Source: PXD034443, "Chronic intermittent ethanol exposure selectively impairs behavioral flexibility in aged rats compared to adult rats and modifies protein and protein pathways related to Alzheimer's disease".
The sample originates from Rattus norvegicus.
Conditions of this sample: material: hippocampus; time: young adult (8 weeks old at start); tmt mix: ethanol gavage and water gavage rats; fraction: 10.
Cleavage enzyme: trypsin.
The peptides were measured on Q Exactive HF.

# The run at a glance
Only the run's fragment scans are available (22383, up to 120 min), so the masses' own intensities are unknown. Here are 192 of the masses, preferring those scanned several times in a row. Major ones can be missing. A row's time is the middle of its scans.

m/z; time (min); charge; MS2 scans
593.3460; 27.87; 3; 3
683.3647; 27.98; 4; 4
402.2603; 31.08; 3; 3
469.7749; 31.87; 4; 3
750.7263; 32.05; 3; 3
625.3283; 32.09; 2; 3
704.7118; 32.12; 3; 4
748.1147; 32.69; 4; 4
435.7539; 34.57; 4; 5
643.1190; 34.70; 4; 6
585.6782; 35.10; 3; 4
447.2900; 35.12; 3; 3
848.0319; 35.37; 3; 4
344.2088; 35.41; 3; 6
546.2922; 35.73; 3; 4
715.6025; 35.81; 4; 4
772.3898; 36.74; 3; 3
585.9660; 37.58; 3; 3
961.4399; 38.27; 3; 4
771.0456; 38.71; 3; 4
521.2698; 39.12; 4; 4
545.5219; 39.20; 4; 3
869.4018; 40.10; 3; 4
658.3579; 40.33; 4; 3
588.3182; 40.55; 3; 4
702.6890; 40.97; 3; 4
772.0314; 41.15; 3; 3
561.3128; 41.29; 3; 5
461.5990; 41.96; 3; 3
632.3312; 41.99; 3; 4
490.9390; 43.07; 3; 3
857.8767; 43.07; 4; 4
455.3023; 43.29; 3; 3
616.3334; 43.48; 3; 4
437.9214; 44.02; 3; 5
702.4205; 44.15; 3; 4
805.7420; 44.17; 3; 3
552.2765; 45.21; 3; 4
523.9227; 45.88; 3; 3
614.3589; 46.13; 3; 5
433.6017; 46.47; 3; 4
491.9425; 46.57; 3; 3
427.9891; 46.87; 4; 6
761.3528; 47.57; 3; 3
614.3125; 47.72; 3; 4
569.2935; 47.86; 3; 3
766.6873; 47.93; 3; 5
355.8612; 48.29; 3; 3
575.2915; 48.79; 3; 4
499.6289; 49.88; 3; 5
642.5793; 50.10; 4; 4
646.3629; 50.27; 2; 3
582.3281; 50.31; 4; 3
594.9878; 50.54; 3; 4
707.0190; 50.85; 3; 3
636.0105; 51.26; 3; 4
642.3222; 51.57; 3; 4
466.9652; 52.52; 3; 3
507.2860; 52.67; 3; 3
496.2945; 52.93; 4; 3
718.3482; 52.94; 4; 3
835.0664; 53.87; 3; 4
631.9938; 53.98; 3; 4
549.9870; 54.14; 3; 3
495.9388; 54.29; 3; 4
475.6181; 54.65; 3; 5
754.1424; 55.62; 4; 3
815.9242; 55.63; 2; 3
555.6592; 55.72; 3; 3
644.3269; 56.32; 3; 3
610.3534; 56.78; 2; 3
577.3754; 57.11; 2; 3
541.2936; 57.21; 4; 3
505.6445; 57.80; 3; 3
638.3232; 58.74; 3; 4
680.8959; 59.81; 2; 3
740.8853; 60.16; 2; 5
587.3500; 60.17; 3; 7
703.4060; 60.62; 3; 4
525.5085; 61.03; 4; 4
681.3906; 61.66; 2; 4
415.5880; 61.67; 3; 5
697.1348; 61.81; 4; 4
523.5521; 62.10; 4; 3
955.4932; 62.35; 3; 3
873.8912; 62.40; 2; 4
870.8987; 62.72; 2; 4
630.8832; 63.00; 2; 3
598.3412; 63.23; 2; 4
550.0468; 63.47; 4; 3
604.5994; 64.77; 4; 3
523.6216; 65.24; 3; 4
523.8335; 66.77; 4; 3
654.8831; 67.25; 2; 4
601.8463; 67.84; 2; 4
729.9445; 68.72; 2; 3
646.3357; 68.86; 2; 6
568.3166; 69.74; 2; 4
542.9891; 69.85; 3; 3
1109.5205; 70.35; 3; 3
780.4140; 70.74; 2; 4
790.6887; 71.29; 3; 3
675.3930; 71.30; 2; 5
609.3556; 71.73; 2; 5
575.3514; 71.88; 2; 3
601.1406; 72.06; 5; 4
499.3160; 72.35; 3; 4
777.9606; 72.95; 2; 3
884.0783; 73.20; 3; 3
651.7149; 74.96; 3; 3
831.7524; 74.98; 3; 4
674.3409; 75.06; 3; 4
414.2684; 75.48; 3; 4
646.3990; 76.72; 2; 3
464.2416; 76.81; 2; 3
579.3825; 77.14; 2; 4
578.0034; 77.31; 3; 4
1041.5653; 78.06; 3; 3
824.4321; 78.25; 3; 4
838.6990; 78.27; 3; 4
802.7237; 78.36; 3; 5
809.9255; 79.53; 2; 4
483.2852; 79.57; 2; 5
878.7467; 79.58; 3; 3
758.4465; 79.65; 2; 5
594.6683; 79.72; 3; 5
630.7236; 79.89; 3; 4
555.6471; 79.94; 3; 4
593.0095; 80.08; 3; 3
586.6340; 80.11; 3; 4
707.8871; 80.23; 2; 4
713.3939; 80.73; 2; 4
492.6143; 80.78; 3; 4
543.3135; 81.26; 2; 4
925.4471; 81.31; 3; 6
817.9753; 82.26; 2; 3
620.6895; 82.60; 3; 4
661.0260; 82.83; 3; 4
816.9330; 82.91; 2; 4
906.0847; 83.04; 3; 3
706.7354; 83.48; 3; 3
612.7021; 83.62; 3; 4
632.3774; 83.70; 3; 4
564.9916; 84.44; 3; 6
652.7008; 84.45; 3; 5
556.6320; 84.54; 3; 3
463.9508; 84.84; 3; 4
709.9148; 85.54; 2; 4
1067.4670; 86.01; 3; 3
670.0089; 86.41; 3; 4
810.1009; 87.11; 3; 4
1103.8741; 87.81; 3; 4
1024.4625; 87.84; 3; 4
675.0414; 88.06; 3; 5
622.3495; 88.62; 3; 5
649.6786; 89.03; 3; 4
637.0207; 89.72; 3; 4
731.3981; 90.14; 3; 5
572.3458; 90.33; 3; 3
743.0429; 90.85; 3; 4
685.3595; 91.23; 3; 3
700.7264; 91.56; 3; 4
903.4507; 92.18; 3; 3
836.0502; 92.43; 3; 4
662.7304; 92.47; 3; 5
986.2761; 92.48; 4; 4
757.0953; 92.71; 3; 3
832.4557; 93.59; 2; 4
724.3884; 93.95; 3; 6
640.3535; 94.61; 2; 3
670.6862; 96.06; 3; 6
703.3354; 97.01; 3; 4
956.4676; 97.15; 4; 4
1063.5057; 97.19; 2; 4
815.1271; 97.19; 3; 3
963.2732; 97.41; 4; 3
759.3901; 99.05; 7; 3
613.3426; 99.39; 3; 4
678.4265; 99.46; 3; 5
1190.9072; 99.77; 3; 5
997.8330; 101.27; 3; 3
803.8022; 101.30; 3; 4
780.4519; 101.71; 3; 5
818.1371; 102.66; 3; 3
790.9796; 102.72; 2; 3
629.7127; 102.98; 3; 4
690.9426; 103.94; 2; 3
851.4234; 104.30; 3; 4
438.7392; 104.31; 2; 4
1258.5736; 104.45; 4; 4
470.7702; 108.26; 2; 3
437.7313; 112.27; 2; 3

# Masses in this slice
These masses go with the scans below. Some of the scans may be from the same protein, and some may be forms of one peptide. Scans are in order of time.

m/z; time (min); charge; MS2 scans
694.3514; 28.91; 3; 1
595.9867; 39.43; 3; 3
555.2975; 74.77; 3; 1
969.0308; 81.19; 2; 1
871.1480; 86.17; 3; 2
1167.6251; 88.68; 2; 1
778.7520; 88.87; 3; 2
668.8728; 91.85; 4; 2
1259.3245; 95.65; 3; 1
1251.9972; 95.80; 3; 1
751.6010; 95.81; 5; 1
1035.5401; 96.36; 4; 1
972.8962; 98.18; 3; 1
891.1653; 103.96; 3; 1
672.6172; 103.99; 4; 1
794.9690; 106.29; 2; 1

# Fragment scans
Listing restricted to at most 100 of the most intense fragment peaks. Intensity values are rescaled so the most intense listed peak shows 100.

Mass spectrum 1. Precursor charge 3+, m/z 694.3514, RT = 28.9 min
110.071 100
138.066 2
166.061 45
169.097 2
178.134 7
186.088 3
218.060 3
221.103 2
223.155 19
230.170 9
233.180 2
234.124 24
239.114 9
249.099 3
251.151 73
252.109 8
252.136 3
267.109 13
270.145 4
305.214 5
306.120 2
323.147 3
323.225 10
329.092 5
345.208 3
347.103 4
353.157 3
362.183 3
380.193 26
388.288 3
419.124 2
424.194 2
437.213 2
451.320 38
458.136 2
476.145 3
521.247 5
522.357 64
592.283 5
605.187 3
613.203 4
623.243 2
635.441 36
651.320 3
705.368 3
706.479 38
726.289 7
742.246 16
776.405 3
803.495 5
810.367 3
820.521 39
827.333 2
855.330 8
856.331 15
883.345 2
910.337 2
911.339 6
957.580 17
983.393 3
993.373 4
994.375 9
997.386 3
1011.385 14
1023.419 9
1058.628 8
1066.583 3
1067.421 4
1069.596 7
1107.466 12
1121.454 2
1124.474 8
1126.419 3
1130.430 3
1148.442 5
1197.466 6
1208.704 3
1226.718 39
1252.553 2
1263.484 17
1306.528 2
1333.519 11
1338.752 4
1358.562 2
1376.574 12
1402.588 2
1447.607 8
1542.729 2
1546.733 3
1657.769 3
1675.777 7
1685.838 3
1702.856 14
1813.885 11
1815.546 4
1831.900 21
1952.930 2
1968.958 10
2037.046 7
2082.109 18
Proposed sequence: IHEGC[Carbamidomethyl]EEPATHNALAK[TMTpro]
Confidence: near certain, 99%
Protein: Clathrin heavy chain 1 (Cltc, P11442)
Fragment assignments:
Imm-H: 110.071
b2: 251.151
y2: 522.357
y9: 1226.718
y5: 820.521
y4: 706.479
y1: 451.320
y3: 635.441
b3: 380.193
a2: 223.155
y6: 957.580
HE internal: 267.109
y14-NH3: 1813.885
TH internal: 239.114
b9: 1023.419
y7: 1058.628
b7: 855.330
b10: 1124.474
HN internal: 252.109
b6: 726.289
PATHN internal: 521.247
PATHNA internal: 592.283
cleaved tag: 305.214
y5-NH3: 803.495
EGC[Carbamidomethyl]-H2O internal: 329.092
EGC[Carbamidomethyl] internal: 347.103
PAT internal: 270.145
HE-H2O internal: 249.099
PAT-H2O internal: 252.136
HNA internal: 323.147
y9-H2O: 1208.704
NA internal: 186.088
THN internal: 353.157
b3-H2O: 362.183
EGC[Carbamidomethyl]E internal: 476.145
GC[Carbamidomethyl] internal: 218.060
TH-H2O internal: 221.103
b4: 437.213
ATHN internal: 424.194
PA internal: 169.097
a7: 827.333
C[Carbamidomethyl]EE internal: 419.124

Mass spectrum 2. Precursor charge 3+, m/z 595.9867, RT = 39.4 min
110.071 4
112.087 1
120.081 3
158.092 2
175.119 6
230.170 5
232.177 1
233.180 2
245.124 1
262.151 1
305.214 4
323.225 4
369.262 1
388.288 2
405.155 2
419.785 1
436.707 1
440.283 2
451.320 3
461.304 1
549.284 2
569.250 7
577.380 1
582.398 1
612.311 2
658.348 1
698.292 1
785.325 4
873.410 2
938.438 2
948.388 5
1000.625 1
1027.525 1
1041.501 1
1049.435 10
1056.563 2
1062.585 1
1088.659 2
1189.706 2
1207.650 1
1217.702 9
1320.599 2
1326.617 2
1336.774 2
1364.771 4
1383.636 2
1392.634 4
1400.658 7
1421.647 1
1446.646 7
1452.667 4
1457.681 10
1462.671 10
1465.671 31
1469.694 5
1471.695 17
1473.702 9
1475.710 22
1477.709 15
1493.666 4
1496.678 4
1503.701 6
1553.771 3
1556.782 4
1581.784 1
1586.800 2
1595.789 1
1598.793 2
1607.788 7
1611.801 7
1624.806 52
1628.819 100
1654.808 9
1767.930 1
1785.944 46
Proposed sequence: [TMTpro]-K[TMTpro]TYSEFC[Carbamidomethyl]SR
Confidence: very likely, 90%
Protein: Rho guanine nucleotide exchange factor 2 (Arhgef2, Q5FVC2)
Fragment assignments:
precursor: 1785.944
y8: 1049.435
b5: 1217.702
y4: 569.250
y1: 175.119
y7: 948.388
b6: 1364.771
y6: 785.325
cleaved tag: 305.214
Imm-F: 120.081
y1-NH3: 158.092
a5: 1189.706
a6: 1336.774
y3-NH3: 405.155
b4: 1088.659
y2: 262.151
y2-NH3: 245.124
b1++: 369.262
y5: 698.292
b2++: 419.785
Imm-R-NH3: 112.087

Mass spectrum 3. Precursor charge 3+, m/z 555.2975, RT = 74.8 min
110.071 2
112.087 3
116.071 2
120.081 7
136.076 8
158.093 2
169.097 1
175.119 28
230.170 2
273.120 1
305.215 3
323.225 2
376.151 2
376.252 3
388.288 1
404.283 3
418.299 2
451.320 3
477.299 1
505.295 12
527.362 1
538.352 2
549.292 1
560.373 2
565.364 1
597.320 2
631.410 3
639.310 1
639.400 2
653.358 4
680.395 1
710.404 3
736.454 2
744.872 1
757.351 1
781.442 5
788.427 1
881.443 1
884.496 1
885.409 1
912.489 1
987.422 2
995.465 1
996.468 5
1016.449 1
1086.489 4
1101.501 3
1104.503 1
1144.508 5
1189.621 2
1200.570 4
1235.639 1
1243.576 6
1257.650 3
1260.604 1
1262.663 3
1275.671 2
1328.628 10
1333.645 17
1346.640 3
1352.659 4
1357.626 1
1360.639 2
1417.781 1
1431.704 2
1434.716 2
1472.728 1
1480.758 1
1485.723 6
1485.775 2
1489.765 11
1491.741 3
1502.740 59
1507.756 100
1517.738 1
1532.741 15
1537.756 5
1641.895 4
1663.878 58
Proposed sequence: none found

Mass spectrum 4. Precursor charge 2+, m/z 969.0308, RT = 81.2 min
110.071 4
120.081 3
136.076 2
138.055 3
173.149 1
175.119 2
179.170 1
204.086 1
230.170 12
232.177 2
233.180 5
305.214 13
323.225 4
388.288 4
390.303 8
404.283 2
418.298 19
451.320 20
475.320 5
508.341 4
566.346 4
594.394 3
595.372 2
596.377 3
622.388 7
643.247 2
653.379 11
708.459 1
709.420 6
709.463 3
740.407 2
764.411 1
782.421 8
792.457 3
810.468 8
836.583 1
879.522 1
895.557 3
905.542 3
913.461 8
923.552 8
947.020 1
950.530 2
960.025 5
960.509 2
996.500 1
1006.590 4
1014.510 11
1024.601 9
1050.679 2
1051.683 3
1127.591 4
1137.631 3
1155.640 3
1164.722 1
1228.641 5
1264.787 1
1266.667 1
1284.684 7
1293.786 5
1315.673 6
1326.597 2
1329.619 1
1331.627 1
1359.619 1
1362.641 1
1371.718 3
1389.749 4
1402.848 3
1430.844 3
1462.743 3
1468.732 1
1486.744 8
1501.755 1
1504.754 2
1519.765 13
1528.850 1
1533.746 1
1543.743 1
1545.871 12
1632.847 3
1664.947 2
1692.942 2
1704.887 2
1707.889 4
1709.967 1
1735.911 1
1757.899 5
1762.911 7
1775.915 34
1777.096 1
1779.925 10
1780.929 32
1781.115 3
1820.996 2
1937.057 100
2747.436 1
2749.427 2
Proposed sequence: [TMTpro]-IGFSTLTMESDK[TMTpro]
Confidence: near certain, 99%
Protein: Clathrin heavy chain 1 (Cltc, P11442)
Fragment assignments:
precursor: 1937.057
y1: 451.320
b1: 418.298
cleaved tag: 305.214
y11: 1519.765
y6: 1014.510
y3: 653.379
b7: 1024.601
b11: 1486.744
a1: 390.303
b6: 923.552
b5: 810.468
y4: 782.421
y5: 913.461
b9: 1284.684
b3: 622.388
y9: 1315.673
b4: 709.420
precursor-H2O++: 960.025
b2: 475.320
y8: 1228.641
y7: 1127.591
y2: 566.346
b7-H2O: 1006.590
a3: 594.394
b10: 1371.718
b8: 1155.640
a6: 895.557
b5-H2O: 792.457
b6-H2O: 905.542
Imm-F: 120.081
b8-H2O: 1137.631
y10: 1462.743
precursor-NH3++: 960.509
b11-H2O: 1468.732
y4-H2O: 764.411
y6-H2O: 996.500
y11-H2O: 1501.755
b9-H2O: 1266.667

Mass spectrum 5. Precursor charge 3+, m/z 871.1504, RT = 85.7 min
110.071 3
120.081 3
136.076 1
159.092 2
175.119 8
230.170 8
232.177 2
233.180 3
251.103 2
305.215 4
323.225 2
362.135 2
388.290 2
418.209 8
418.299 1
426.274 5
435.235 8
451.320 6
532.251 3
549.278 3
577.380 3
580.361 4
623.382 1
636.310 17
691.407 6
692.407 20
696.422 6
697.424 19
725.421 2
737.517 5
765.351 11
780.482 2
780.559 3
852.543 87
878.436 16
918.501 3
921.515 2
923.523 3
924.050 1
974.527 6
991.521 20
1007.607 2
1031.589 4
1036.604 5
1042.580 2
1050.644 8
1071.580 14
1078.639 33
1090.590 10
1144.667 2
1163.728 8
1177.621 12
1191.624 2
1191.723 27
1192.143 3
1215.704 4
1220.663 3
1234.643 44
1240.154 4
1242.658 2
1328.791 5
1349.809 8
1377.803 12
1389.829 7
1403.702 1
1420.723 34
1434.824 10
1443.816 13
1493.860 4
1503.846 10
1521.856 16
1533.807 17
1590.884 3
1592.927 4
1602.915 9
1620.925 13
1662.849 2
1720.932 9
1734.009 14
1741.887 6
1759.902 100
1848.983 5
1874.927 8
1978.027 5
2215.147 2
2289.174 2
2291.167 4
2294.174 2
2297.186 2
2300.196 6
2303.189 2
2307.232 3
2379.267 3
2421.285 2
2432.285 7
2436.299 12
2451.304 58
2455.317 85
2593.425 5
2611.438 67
Proposed sequence: [TMTpro]-K[TMTpro]DPELWGSVLLESNPYR
Confidence: near certain, 99%
Protein: Clathrin heavy chain 1 (Cltc, P11442)
Fragment assignments:
y15: 1759.902
b2: 852.543
precursor: 2611.438
y11: 1234.643
y12: 1420.723
b4: 1078.639
b5: 1191.723
y8: 991.521
y5: 636.310
y13: 1533.807
y7: 878.436
b8: 1521.856
b10: 1734.009
b9: 1620.925
y10: 1177.621
b6: 1377.803
y6: 765.351
b7: 1434.824
b8-H2O: 1503.846
y9: 1090.590
b9-H2O: 1602.915
a6: 1349.809
a5: 1163.728
y1: 175.119
y3-NH3: 418.209
y16: 1874.927
a4: 1050.644
y3: 435.235
y15-H2O: 1741.887
b1: 737.517
a8: 1493.860
a9: 1592.927
cleaved tag: 305.215
y4-NH3: 532.251
y4: 549.278
Imm-W: 159.092
y14: 1662.849
b11++: 924.050
y12-NH3: 1403.702
Imm-Y: 136.076

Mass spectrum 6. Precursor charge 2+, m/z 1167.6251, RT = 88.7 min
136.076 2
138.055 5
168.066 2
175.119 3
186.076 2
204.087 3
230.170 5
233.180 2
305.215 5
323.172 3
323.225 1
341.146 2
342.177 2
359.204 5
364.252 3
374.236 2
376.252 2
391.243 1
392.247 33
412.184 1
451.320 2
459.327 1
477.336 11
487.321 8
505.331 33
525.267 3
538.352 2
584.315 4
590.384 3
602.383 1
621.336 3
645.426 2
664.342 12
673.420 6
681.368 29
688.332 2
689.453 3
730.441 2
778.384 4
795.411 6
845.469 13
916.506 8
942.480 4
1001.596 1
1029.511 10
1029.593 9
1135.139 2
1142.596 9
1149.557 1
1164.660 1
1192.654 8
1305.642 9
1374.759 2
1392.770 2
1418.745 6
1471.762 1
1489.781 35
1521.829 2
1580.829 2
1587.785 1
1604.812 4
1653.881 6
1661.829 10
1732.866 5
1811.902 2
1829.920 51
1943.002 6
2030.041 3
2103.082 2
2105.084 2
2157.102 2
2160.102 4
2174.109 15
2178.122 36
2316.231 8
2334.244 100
Proposed sequence: [TMTpro]-SLPAGDALYLSFNPPQPSR
Confidence: near certain, 99%
Protein: Rho guanine nucleotide exchange factor 2 (Arhgef2, Q5FVC2)
Fragment assignments:
precursor: 2334.244
y17: 1829.920
y13: 1489.781
b2: 505.331
b1: 392.247
y6: 681.368
b6: 845.469
y6-NH3: 664.342
a2: 477.336
y9: 1029.511
y15: 1661.829
b8: 1029.593
y10: 1142.596
b7: 916.506
b2-H2O: 487.321
b9: 1192.654
y18: 1943.002
b13: 1653.881
y7: 795.411
y12: 1418.745
b4: 673.420
cleaved tag: 305.215
y16: 1732.866
y3: 359.204
y8: 942.480
y14: 1604.812
y7-NH3: 778.384
y5: 584.315
a1: 364.252
PAGDAL internal: 525.267
y1: 175.119
PPQ internal: 323.172
b5: 730.441
y17-H2O: 1811.902
a4: 645.426
b11: 1392.770
y3-NH3: 342.177
PAGD internal: 341.146
b12-H2O: 1521.829
Imm-Y: 136.076
b11-H2O: 1374.759
y14-NH3: 1587.785
b3: 602.383
y13-H2O: 1471.762
PAGDA internal: 412.184
a9: 1164.660
a8: 1001.596

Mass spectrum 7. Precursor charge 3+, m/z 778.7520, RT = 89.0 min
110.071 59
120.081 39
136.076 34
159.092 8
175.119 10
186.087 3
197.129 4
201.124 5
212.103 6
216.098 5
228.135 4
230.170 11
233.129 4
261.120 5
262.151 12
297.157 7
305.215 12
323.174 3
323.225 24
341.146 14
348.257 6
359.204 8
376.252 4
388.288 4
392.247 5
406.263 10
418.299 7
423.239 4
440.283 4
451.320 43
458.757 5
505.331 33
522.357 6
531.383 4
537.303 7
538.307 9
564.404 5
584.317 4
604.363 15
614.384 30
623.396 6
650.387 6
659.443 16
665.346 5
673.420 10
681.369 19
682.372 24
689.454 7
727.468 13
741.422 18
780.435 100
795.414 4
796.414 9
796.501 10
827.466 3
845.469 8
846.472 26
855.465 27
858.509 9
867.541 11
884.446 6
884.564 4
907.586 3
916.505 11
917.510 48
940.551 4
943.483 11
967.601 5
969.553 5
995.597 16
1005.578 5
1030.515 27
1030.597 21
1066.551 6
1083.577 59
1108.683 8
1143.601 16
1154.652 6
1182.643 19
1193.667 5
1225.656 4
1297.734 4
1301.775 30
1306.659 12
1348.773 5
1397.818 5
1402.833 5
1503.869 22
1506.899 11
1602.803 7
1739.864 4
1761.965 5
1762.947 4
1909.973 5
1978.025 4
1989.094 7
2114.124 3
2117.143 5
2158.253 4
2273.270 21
The same neutral mass as scan 6, in a different charge state and at about the same time. The peaks in common include scan 6's b4, b6, b7, y1, y3, y5, y6 and y7.
Proposed sequence: [TMTpro]-SLPAGDALYLSFNPPQPSR
Confidence: near certain, 99%
Protein: Rho guanine nucleotide exchange factor 2 (Arhgef2, Q5FVC2)
Fragment assignments:
Imm-F: 120.081
Imm-Y: 136.076
b2: 505.331
y6: 681.369
y2: 262.151
cleaved tag: 305.215
b7: 916.505
b4: 673.420
y1: 175.119
y3: 359.204
b6: 845.469
b1: 392.247
y5: 584.317
y7: 795.414
b6-H2O: 827.466

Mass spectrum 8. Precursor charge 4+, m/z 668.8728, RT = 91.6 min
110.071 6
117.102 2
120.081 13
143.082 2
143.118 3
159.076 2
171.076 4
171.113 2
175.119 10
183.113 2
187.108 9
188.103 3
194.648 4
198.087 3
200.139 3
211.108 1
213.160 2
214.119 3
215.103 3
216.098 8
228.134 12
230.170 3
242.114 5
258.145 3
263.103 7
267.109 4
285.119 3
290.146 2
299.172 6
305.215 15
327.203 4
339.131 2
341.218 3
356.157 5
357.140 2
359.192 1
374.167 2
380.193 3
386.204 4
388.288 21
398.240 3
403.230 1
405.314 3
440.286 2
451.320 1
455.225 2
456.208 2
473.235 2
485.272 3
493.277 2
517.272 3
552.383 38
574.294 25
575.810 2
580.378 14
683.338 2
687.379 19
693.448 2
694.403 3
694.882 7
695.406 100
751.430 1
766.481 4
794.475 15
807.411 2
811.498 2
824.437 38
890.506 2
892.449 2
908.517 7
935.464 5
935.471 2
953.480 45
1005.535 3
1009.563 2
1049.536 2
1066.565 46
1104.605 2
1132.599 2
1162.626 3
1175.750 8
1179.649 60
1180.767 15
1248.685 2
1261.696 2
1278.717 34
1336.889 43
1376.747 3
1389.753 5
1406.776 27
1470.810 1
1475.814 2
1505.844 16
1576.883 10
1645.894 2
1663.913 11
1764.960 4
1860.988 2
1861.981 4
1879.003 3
Proposed sequence: [TMTpro]-KFDVNTSAVQVLIEHIGNLDR
Confidence: likely, 75%
Competing matches: K[TMTpro]FDVNTSAVQVLIEHIGNLDR - long shot, 20%
Protein: Clathrin heavy chain 1 (Cltc, P11442)
Fragment assignments (best match):
b3: 695.406
y10: 1179.649
y9: 1066.565
y8: 953.480
a2: 552.383
y7: 824.437
y11: 1278.717
y12: 1406.776
y5: 574.294
y6: 687.379
y13: 1505.844
cleaved tag: 305.215
b4: 794.475
b2: 580.378
Imm-F: 120.081
VQ internal: 228.134
y15: 1663.913
y1: 175.119
y14: 1576.883
DV-CO internal: 187.108
NT internal: 216.098
y12-H2O++: 694.882
FD internal: 263.103
b5: 908.517
Imm-H: 110.071
AVQ internal: 299.172
y12-NH3: 1389.753
y3-NH3: 386.204
y16: 1764.960
y17-NH3: 1861.981
VQV internal: 327.203
EH internal: 267.109
a4: 766.481
a1: 405.314
VQ-CO internal: 200.139
VN internal: 214.119
y17: 1879.003
NT-H2O internal: 198.087
QVL internal: 341.218
NT-CO internal: 188.103
AVQV internal: 398.240
b10-H2O: 1376.747
y10-NH3: 1162.626
y4: 517.272
SAV internal: 258.145
AV-CO internal: 143.118
IEH internal: 380.193
DV internal: 215.103
b6: 1009.563
b9-H2O: 1248.685
LIEH internal: 493.277
NTSA internal: 374.167
y9-NH3: 1049.536
y11-NH3: 1261.696
SA internal: 159.076
y8-H2O: 935.471
AV internal: 171.113
y17-H2O: 1860.988
b8-NH3++: 575.810
y2: 290.146
b5-H2O: 890.506
b11-H2O: 1475.814
VL internal: 213.160
y15-H2O: 1645.894
VQVL internal: 440.286
y7-NH3: 807.411
TSAV internal: 359.192
y3: 403.230

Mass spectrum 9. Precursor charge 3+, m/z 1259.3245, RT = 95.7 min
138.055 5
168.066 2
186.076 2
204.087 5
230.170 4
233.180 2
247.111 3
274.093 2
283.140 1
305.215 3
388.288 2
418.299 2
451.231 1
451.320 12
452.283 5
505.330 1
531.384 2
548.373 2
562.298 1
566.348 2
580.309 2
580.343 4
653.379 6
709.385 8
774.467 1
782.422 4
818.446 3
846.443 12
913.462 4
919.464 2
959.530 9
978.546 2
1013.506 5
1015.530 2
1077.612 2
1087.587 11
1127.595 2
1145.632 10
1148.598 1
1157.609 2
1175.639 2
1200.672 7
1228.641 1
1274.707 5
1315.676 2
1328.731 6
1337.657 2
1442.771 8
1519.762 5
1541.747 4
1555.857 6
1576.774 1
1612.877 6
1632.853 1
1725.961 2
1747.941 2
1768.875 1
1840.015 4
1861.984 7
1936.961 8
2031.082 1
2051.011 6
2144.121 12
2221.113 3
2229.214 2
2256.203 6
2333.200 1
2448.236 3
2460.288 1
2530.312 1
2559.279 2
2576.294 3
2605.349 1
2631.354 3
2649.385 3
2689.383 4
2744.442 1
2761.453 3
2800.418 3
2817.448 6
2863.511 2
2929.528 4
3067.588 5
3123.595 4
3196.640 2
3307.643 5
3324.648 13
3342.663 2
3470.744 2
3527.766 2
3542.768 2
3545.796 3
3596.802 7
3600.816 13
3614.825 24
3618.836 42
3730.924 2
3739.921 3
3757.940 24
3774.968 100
Proposed sequence: none found

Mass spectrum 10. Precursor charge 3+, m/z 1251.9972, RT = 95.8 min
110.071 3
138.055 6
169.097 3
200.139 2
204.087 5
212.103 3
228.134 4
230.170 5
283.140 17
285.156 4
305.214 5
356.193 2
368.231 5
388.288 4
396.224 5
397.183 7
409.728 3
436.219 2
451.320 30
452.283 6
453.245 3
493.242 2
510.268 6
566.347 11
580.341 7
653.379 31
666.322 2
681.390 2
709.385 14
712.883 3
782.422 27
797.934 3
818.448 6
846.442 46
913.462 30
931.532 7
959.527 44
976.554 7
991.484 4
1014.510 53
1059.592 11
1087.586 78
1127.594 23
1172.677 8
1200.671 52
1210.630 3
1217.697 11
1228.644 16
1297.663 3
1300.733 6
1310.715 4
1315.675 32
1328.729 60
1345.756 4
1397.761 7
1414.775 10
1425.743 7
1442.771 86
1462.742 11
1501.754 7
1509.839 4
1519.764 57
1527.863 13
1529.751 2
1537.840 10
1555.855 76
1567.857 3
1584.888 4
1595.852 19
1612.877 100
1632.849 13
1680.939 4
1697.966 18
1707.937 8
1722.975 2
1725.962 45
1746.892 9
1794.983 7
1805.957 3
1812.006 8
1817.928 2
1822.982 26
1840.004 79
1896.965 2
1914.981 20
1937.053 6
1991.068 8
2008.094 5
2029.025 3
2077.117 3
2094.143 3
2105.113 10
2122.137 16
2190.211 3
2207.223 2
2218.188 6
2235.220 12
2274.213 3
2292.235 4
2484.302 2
Against scan 4, this peptide measures about 1816.92 Da heavier. The peaks in common include that scan's y4, y5, y6, y7, y8, y9, y10 and y11. Moved by the same mass: that scan's b1 to 2235.220 (b17 here), b2 to 2292.235 (b18 here).
Proposed sequence: [TMTpro]-FQEHLQLQNLGINPANIGFSTLTMESDK[TMTpro]
Confidence: near certain, 99%
Protein: Clathrin heavy chain 1 (Cltc, P11442)
Fragment assignments:
b11: 1612.877
b9: 1442.771
b13: 1840.004
b6: 1087.586
b10: 1555.855
b8: 1328.729
y11: 1519.764
y6: 1014.510
b7: 1200.671
b4: 846.442
b12: 1725.962
b5: 959.527
y9: 1315.675
y3: 653.379
y5: 913.462
y1: 451.320
y4: 782.422
b13-NH3: 1822.982
y7: 1127.594
y15: 1914.981
b11-NH3: 1595.852
a12: 1697.966
NPA internal: 283.140
b16: 2122.137
y8: 1228.644
b3: 709.385
a10: 1527.863
y12: 1632.849
b17: 2235.220
a6: 1059.592
y2: 566.347
y10: 1462.742
a9: 1414.775
b10-H2O: 1537.840
b16-NH3: 2105.113
y13: 1746.892
b15-NH3: 1991.068
a13: 1812.006
a7: 1172.677
b12-H2O: 1707.937
b2: 580.341
a5: 931.532
NPAN internal: 397.183
b9-NH3: 1425.743
y11-H2O: 1501.754
a8: 1300.733
b17-NH3: 2218.188
b1: 452.283
a4: 818.448
b14: 1937.053
b15: 2008.094
cleaved tag: 305.214
INPA internal: 396.224
b18: 2292.235
b8-H2O: 1310.715
NL internal: 228.134
a11: 1584.888
NLG internal: 285.156
y16: 2029.025
y9-H2O: 1297.663
b11-H2O++: 797.934
NP internal: 212.103
b9-H2O++: 712.883
b18-H2O: 2274.213
PANIG internal: 453.245
a16: 2094.143
Imm-H: 110.071
y8-H2O: 1210.630
PA internal: 169.097
y15-H2O: 1896.965
NL-CO internal: 200.139
a3: 681.390
a17: 2207.223
LQN internal: 356.193
y14: 1817.928

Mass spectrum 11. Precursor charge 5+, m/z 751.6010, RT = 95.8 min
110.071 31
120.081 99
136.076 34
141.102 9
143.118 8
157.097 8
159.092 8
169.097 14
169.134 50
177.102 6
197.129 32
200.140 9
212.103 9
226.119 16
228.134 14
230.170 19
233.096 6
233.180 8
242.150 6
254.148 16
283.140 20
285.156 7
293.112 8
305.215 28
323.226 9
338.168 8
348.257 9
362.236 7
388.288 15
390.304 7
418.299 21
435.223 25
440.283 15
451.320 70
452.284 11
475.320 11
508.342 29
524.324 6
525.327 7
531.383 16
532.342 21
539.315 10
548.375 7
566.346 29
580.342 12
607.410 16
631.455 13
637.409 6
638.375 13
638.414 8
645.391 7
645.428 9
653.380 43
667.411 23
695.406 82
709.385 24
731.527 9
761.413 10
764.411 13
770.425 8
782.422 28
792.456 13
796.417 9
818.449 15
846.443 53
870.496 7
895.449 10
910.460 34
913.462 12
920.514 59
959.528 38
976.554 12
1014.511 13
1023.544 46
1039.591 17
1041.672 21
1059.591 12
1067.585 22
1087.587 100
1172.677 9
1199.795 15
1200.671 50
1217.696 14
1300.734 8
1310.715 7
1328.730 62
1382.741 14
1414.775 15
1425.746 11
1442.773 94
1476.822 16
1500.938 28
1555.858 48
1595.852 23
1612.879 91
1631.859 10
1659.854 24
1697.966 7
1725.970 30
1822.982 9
Same neutral mass as scan 10, in a different charge state and at about the same time. Shared peaks include scan 10's b11, b12, y1, y2, y3, y4, y5 and y6.
Proposed sequence: [TMTpro]-FQEHLQLQNLGINPANIGFSTLTMESDK[TMTpro]
Confidence: near certain, 99%
Protein: Clathrin heavy chain 1 (Cltc, P11442)
Fragment assignments:
b6: 1087.587
Imm-F: 120.081
b9: 1442.773
b11: 1612.879
y1: 451.320
b8: 1328.730
b13++: 920.514
b4: 846.443
b7: 1200.671
b10: 1555.858
y3: 653.380
b5: 959.528
Imm-H: 110.071
b12: 1725.970
y2: 566.346
cleaved tag: 305.215
y4: 782.422
b3: 709.385
b11-NH3: 1595.852
NPA internal: 283.140
a4: 818.449
a9: 1414.775
PA internal: 169.097
NL internal: 228.134
y4-H2O: 764.411
y6: 1014.511
a6: 1059.591
y5: 913.462
b2: 580.342
b9-NH3: 1425.746
b1: 452.284
y5-H2O: 895.449
b13-NH3: 1822.982
PA-CO internal: 141.102
NP internal: 212.103
NL-CO internal: 200.140
a7: 1172.677
a8: 1300.734
NLG internal: 285.156
a12: 1697.966
b8-H2O: 1310.715
LQ internal: 242.150
TM internal: 233.096

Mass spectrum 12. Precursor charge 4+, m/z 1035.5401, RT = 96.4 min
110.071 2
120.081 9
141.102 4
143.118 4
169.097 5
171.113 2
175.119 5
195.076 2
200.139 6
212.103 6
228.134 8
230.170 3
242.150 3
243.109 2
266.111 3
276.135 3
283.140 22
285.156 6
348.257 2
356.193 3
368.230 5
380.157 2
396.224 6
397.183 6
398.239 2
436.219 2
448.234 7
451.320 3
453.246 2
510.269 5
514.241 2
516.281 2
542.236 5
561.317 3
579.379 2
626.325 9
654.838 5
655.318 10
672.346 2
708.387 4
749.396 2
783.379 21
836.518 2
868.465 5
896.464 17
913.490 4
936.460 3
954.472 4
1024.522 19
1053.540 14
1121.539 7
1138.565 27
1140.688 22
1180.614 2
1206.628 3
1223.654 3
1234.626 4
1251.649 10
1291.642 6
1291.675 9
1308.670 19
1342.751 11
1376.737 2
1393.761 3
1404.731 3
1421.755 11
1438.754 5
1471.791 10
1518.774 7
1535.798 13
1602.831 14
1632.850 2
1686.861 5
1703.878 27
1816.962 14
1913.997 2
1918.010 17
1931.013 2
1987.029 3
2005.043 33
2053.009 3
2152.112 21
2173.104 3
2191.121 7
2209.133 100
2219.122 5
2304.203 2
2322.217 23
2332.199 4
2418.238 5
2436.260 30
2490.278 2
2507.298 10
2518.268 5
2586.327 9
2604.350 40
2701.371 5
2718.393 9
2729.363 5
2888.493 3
Proposed sequence: FQEHLQLQNLGINPANIGFSTLTMESDK[TMTpro]FIC[Carbamidomethyl]IR
Confidence: near certain, 99%
Protein: Clathrin heavy chain 1 (Cltc, P11442)
Fragment assignments:
y16: 2209.133
y20: 2604.350
y14: 2005.043
b22: 2436.260
b15: 1703.878
b9: 1138.565
y17: 2322.217
NPA internal: 283.140
y6: 1140.688
y15: 2152.112
b6: 783.379
b8: 1024.522
b11: 1308.670
b7: 896.464
y13: 1918.010
y12: 1816.962
y10: 1602.831
b13: 1535.798
y8: 1342.751
b12: 1421.755
y9: 1471.791
b10: 1251.649
y19: 2507.298
b5: 655.318
Imm-F: 120.081
y21: 2718.393
b10++: 626.325
y20-H2O: 2586.327
NL internal: 228.134
b9-NH3: 1121.539
y16-H2O: 2191.121
b13-NH3: 1518.774
y3: 448.234
NL-CO internal: 200.139
b11-NH3: 1291.642
NLG internal: 285.156
NP internal: 212.103
INPA internal: 396.224
NPAN internal: 397.183
b4: 542.236
b11++: 654.838
y1: 175.119
b22-H2O: 2418.238
y21-NH3: 2701.371
b15-NH3: 1686.861
PA internal: 169.097
a7: 868.465
y5: 708.387
LG-CO internal: 143.118
b10-NH3: 1234.626
PA-CO internal: 141.102
a10: 1223.654
b12-NH3: 1404.731
a12: 1393.761
LQN internal: 356.193
y4: 561.317
LQ internal: 242.150
y14-H2O: 1987.029
y23: 2888.493
b2: 276.135
NLGI internal: 398.239
b17: 1931.013
Imm-H: 110.071
a4: 514.241
LG internal: 171.113
b14: 1632.850
y17-H2O: 2304.203
PANIG internal: 453.246
y19-NH3: 2490.278
b17-NH3: 1913.997
QN internal: 243.109

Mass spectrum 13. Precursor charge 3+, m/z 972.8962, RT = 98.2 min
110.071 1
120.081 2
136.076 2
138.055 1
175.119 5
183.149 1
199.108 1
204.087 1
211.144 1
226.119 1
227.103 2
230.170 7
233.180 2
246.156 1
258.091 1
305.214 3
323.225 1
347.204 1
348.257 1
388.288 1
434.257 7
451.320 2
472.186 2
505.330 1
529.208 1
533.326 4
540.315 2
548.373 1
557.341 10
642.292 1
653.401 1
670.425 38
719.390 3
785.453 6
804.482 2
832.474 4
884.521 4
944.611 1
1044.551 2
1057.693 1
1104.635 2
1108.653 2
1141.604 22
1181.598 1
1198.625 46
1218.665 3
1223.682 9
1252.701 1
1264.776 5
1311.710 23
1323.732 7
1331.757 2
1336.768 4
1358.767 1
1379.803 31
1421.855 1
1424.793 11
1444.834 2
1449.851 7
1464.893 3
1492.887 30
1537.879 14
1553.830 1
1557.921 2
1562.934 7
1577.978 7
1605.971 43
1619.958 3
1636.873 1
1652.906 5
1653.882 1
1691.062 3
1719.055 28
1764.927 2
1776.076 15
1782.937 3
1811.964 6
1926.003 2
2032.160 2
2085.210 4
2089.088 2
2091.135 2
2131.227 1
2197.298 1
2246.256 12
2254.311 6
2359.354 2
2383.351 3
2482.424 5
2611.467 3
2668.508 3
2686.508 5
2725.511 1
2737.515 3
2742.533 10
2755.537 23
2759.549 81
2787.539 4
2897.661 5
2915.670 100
Proposed sequence: [TMTpro]-EVEGLK[TMTpro]DLLLGPC[Carbamidomethyl]VDLPLTAR
Confidence: near certain, 99%
Protein: Rho guanine nucleotide exchange factor 2 (Arhgef2, Q5FVC2)
Fragment assignments:
y11: 1198.625
b9: 1605.971
y6: 670.425
b7: 1379.803
b8: 1492.887
b10: 1719.055
y12: 1311.710
y10: 1141.604
b11: 1776.076
y14: 1537.879
y13: 1424.793
y5: 557.341
b1: 434.257
a9: 1577.978
y7: 785.453
y15: 1652.906
b6: 1264.776
y1: 175.119
b5: 832.474
y16: 2085.210
y8: 884.521
b2: 533.326
a8: 1464.893
cleaved tag: 305.214
a10: 1691.062
b4: 719.390
y5-NH3: 540.315
y9: 1044.551
PC[Carbamidomethyl]VD internal: 472.186
a5: 804.482
y2: 246.156
y6-NH3: 653.401
LP-CO internal: 183.149
y3: 347.204
y11-NH3: 1181.598
LP internal: 211.144
a2: 505.330
PC[Carbamidomethyl] internal: 258.091

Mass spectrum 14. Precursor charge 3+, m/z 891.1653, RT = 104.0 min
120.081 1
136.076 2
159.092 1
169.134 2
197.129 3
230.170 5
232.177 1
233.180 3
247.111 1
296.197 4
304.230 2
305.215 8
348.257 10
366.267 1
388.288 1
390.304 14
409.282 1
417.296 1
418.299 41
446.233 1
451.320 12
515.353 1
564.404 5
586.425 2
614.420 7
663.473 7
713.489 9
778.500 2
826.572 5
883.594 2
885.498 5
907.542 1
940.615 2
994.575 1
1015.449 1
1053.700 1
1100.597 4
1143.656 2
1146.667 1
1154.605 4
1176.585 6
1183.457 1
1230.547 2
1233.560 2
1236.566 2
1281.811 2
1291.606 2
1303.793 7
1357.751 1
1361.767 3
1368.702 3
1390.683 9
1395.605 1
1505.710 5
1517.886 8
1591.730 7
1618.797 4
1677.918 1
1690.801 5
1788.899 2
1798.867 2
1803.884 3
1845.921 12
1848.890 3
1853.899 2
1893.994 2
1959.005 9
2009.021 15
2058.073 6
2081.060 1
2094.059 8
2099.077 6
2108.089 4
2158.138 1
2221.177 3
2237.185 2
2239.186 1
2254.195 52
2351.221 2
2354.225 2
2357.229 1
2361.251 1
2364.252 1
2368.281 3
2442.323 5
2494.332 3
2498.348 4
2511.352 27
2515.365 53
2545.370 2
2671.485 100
Proposed sequence: [TMTpro]-LPVVIGGLLDVDC[Carbamidomethyl]SEDVIK[TMTpro] with a sodium ion in place of a proton (+21.982 Da); the site is not settled
Confidence: very likely, 90%
Protein: Clathrin heavy chain 1 (Cltc, P11442)
Fragment assignments:
precursor: 2671.485
y18: 2254.195
b1: 418.299
b16: 2009.021
a1: 390.304
y14: 1845.921
y1: 451.320
y15: 1959.005
b4: 713.489
b12: 1517.886
cleaved tag: 305.215
b3: 614.420
b10: 1303.793
y3: 663.473
y16: 2058.073
y2: 564.404
y10: 1505.710
b5: 826.572
precursor-NH3+++: 885.498
PVV internal: 296.197
b17: 2108.089
y7: 1154.605
y11: 1618.797
PV internal: 197.129
b18: 2221.177
y9: 1368.702
y4: 778.500
b6: 883.594
PV-CO internal: 169.134
y18-NH3: 2237.185
y13: 1788.899
b15: 1893.994
b7: 940.615
a3: 586.425
b13: 1677.918
PVVI internal: 409.282
y5: 907.542
b2: 515.353
y6: 994.575
b8: 1053.700

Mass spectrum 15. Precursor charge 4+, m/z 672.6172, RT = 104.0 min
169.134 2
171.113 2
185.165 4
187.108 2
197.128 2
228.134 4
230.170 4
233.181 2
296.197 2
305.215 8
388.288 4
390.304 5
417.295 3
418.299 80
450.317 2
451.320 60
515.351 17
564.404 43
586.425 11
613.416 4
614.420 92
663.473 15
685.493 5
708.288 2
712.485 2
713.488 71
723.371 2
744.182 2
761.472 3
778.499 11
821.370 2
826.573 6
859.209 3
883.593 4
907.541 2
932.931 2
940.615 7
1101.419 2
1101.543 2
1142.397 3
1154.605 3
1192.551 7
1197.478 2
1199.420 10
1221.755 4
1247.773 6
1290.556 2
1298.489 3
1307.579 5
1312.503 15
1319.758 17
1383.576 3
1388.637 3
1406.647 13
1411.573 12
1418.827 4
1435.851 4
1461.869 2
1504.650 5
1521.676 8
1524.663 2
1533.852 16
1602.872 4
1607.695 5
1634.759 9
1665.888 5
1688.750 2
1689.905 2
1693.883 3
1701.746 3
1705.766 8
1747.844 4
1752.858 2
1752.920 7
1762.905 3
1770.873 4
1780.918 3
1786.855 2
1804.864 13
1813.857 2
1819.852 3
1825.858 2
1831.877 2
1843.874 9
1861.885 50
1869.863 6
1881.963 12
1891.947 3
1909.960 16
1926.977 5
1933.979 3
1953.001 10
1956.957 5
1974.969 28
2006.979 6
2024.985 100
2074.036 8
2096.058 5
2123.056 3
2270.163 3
Against scan 14, this peptide measures about 15.97 Da heavier. Recurring here: that scan's b6, b7, y1, y2, y3, y4, y5 and y7. Shifted by that mass: scan 14's b10 to 1319.758, b12 to 1533.852, b13 to 1693.883, b15 to 1909.960, b16 to 2024.985.
Proposed sequence: [TMTpro]-LPVVIGGLLDVDC[Carbamidomethyl]SEDVIK[TMTpro] plus a calcium ion in place of two protons (+37.947 Da), site not determined
Confidence: very likely, 90%
Protein: Clathrin heavy chain 1 (Cltc, P11442)
Fragment assignments:
b16: 2024.985
b3: 614.420
b1: 418.299
b4: 713.488
y1: 451.320
y14: 1861.885
y2: 564.404
y15: 1974.969
b2: 515.351
b10: 1319.758
b15: 1909.960
b12: 1533.852
y3: 663.473
y13: 1804.864
a15: 1881.963
a3: 586.425
y4: 778.499
y14-H2O: 1843.874
y11: 1634.759
y16: 2074.036
y10: 1521.676
cleaved tag: 305.215
b7: 940.615
a14: 1752.920
b16-H2O: 2006.979
b5: 826.573
a1: 390.304
a4: 685.493
a13: 1665.888
y15-H2O: 1956.957
y10-NH3: 1504.650
b6: 883.593
b11: 1418.827
IGG internal: 228.134
y12: 1747.844
b14: 1780.918
b15-H2O: 1891.947
b13: 1693.883
y7: 1154.605
y18: 2270.163
b14-H2O: 1762.905
y4-NH3: 761.472
y13-H2O: 1786.855
y5: 907.541
PVV internal: 296.197
IG internal: 171.113
PV internal: 197.128
PV-CO internal: 169.134

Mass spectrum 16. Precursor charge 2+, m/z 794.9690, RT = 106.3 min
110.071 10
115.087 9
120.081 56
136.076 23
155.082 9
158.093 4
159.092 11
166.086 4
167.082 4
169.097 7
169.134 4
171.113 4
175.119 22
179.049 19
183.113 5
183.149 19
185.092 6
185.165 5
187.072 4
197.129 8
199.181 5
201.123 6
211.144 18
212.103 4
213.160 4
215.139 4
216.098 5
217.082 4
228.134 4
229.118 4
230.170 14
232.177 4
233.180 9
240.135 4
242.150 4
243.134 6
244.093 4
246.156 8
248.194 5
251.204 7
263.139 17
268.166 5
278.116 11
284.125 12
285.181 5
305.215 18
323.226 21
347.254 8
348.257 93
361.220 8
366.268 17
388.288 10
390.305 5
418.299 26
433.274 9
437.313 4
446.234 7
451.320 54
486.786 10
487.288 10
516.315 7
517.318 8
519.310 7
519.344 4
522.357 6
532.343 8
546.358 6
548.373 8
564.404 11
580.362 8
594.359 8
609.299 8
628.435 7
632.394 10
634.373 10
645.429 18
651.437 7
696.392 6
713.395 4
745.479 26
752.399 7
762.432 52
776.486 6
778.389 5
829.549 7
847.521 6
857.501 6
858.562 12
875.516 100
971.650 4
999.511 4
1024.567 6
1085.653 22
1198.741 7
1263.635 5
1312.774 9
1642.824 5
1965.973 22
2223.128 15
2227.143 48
Proposed sequence: [TMTpro]-LTDQLPLIIVC[Carbamidomethyl]
Confidence: near certain, 99%
Protein: Clathrin heavy chain 1 (Cltc, P11442)
Fragment assignments:
b5: 875.516
b4: 762.432
b1: 418.299
b7: 1085.653
y1: 179.049
cleaved tag: 305.215
y2: 278.116
b3: 634.373
b8: 1198.741
b5-H2O: 857.501
a5: 847.521
a1: 390.305
LPLI internal: 437.313
b2: 519.344

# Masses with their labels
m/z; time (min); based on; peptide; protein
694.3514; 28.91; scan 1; IHEGC[Carbamidomethyl]EEPATHNALAK[TMTpro]; Cltc
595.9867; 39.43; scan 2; [TMTpro]-K[TMTpro]TYSEFC[Carbamidomethyl]SR; Arhgef2
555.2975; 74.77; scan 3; unassigned; -
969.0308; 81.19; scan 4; [TMTpro]-IGFSTLTMESDK[TMTpro]; Cltc
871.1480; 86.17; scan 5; [TMTpro]-K[TMTpro]DPELWGSVLLESNPYR; Cltc
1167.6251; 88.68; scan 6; [TMTpro]-SLPAGDALYLSFNPPQPSR; Arhgef2
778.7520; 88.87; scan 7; [TMTpro]-SLPAGDALYLSFNPPQPSR; Arhgef2
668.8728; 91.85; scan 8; [TMTpro]-KFDVNTSAVQVLIEHIGNLDR (site uncertain); Cltc
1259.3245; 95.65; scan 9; unassigned; -
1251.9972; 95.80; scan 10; [TMTpro]-FQEHLQLQNLGINPANIGFSTLTMESDK[TMTpro]; Cltc
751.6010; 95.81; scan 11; [TMTpro]-FQEHLQLQNLGINPANIGFSTLTMESDK[TMTpro]; Cltc
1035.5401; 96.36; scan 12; FQEHLQLQNLGINPANIGFSTLTMESDK[TMTpro]FIC[Carbamidomethyl]IR; Cltc
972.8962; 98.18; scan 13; [TMTpro]-EVEGLK[TMTpro]DLLLGPC[Carbamidomethyl]VDLPLTAR; Arhgef2
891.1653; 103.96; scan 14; [TMTpro]-LPVVIGGLLDVDC[Carbamidomethyl]SEDVIK[TMTpro], carrying a sodium ion in place of a proton (+21.982 Da) at an undetermined site; Cltc
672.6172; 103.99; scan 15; [TMTpro]-LPVVIGGLLDVDC[Carbamidomethyl]SEDVIK[TMTpro] and a calcium ion in place of two protons (+37.947 Da), position not fixed by the fragments; Cltc
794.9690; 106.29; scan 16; [TMTpro]-LTDQLPLIIVC[Carbamidomethyl]; Cltc

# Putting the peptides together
- Scans 1, 4, 5, 8, 10, 11, 12, 14, 15 and 16: 8 peptides of Clathrin heavy chain 1 (Cltc, P11442). These scans cover residues 9-41, 768-778, 812-830, 866-881, 951-967 and 1074-1094 of its 1675 residues.
- Scans 2, 6, 7 and 13: 3 peptides of Rho guanine nucleotide exchange factor 2 (Arhgef2, Q5FVC2). These scans cover residues 337-345, 662-682 and 885-903 of its 985 residues.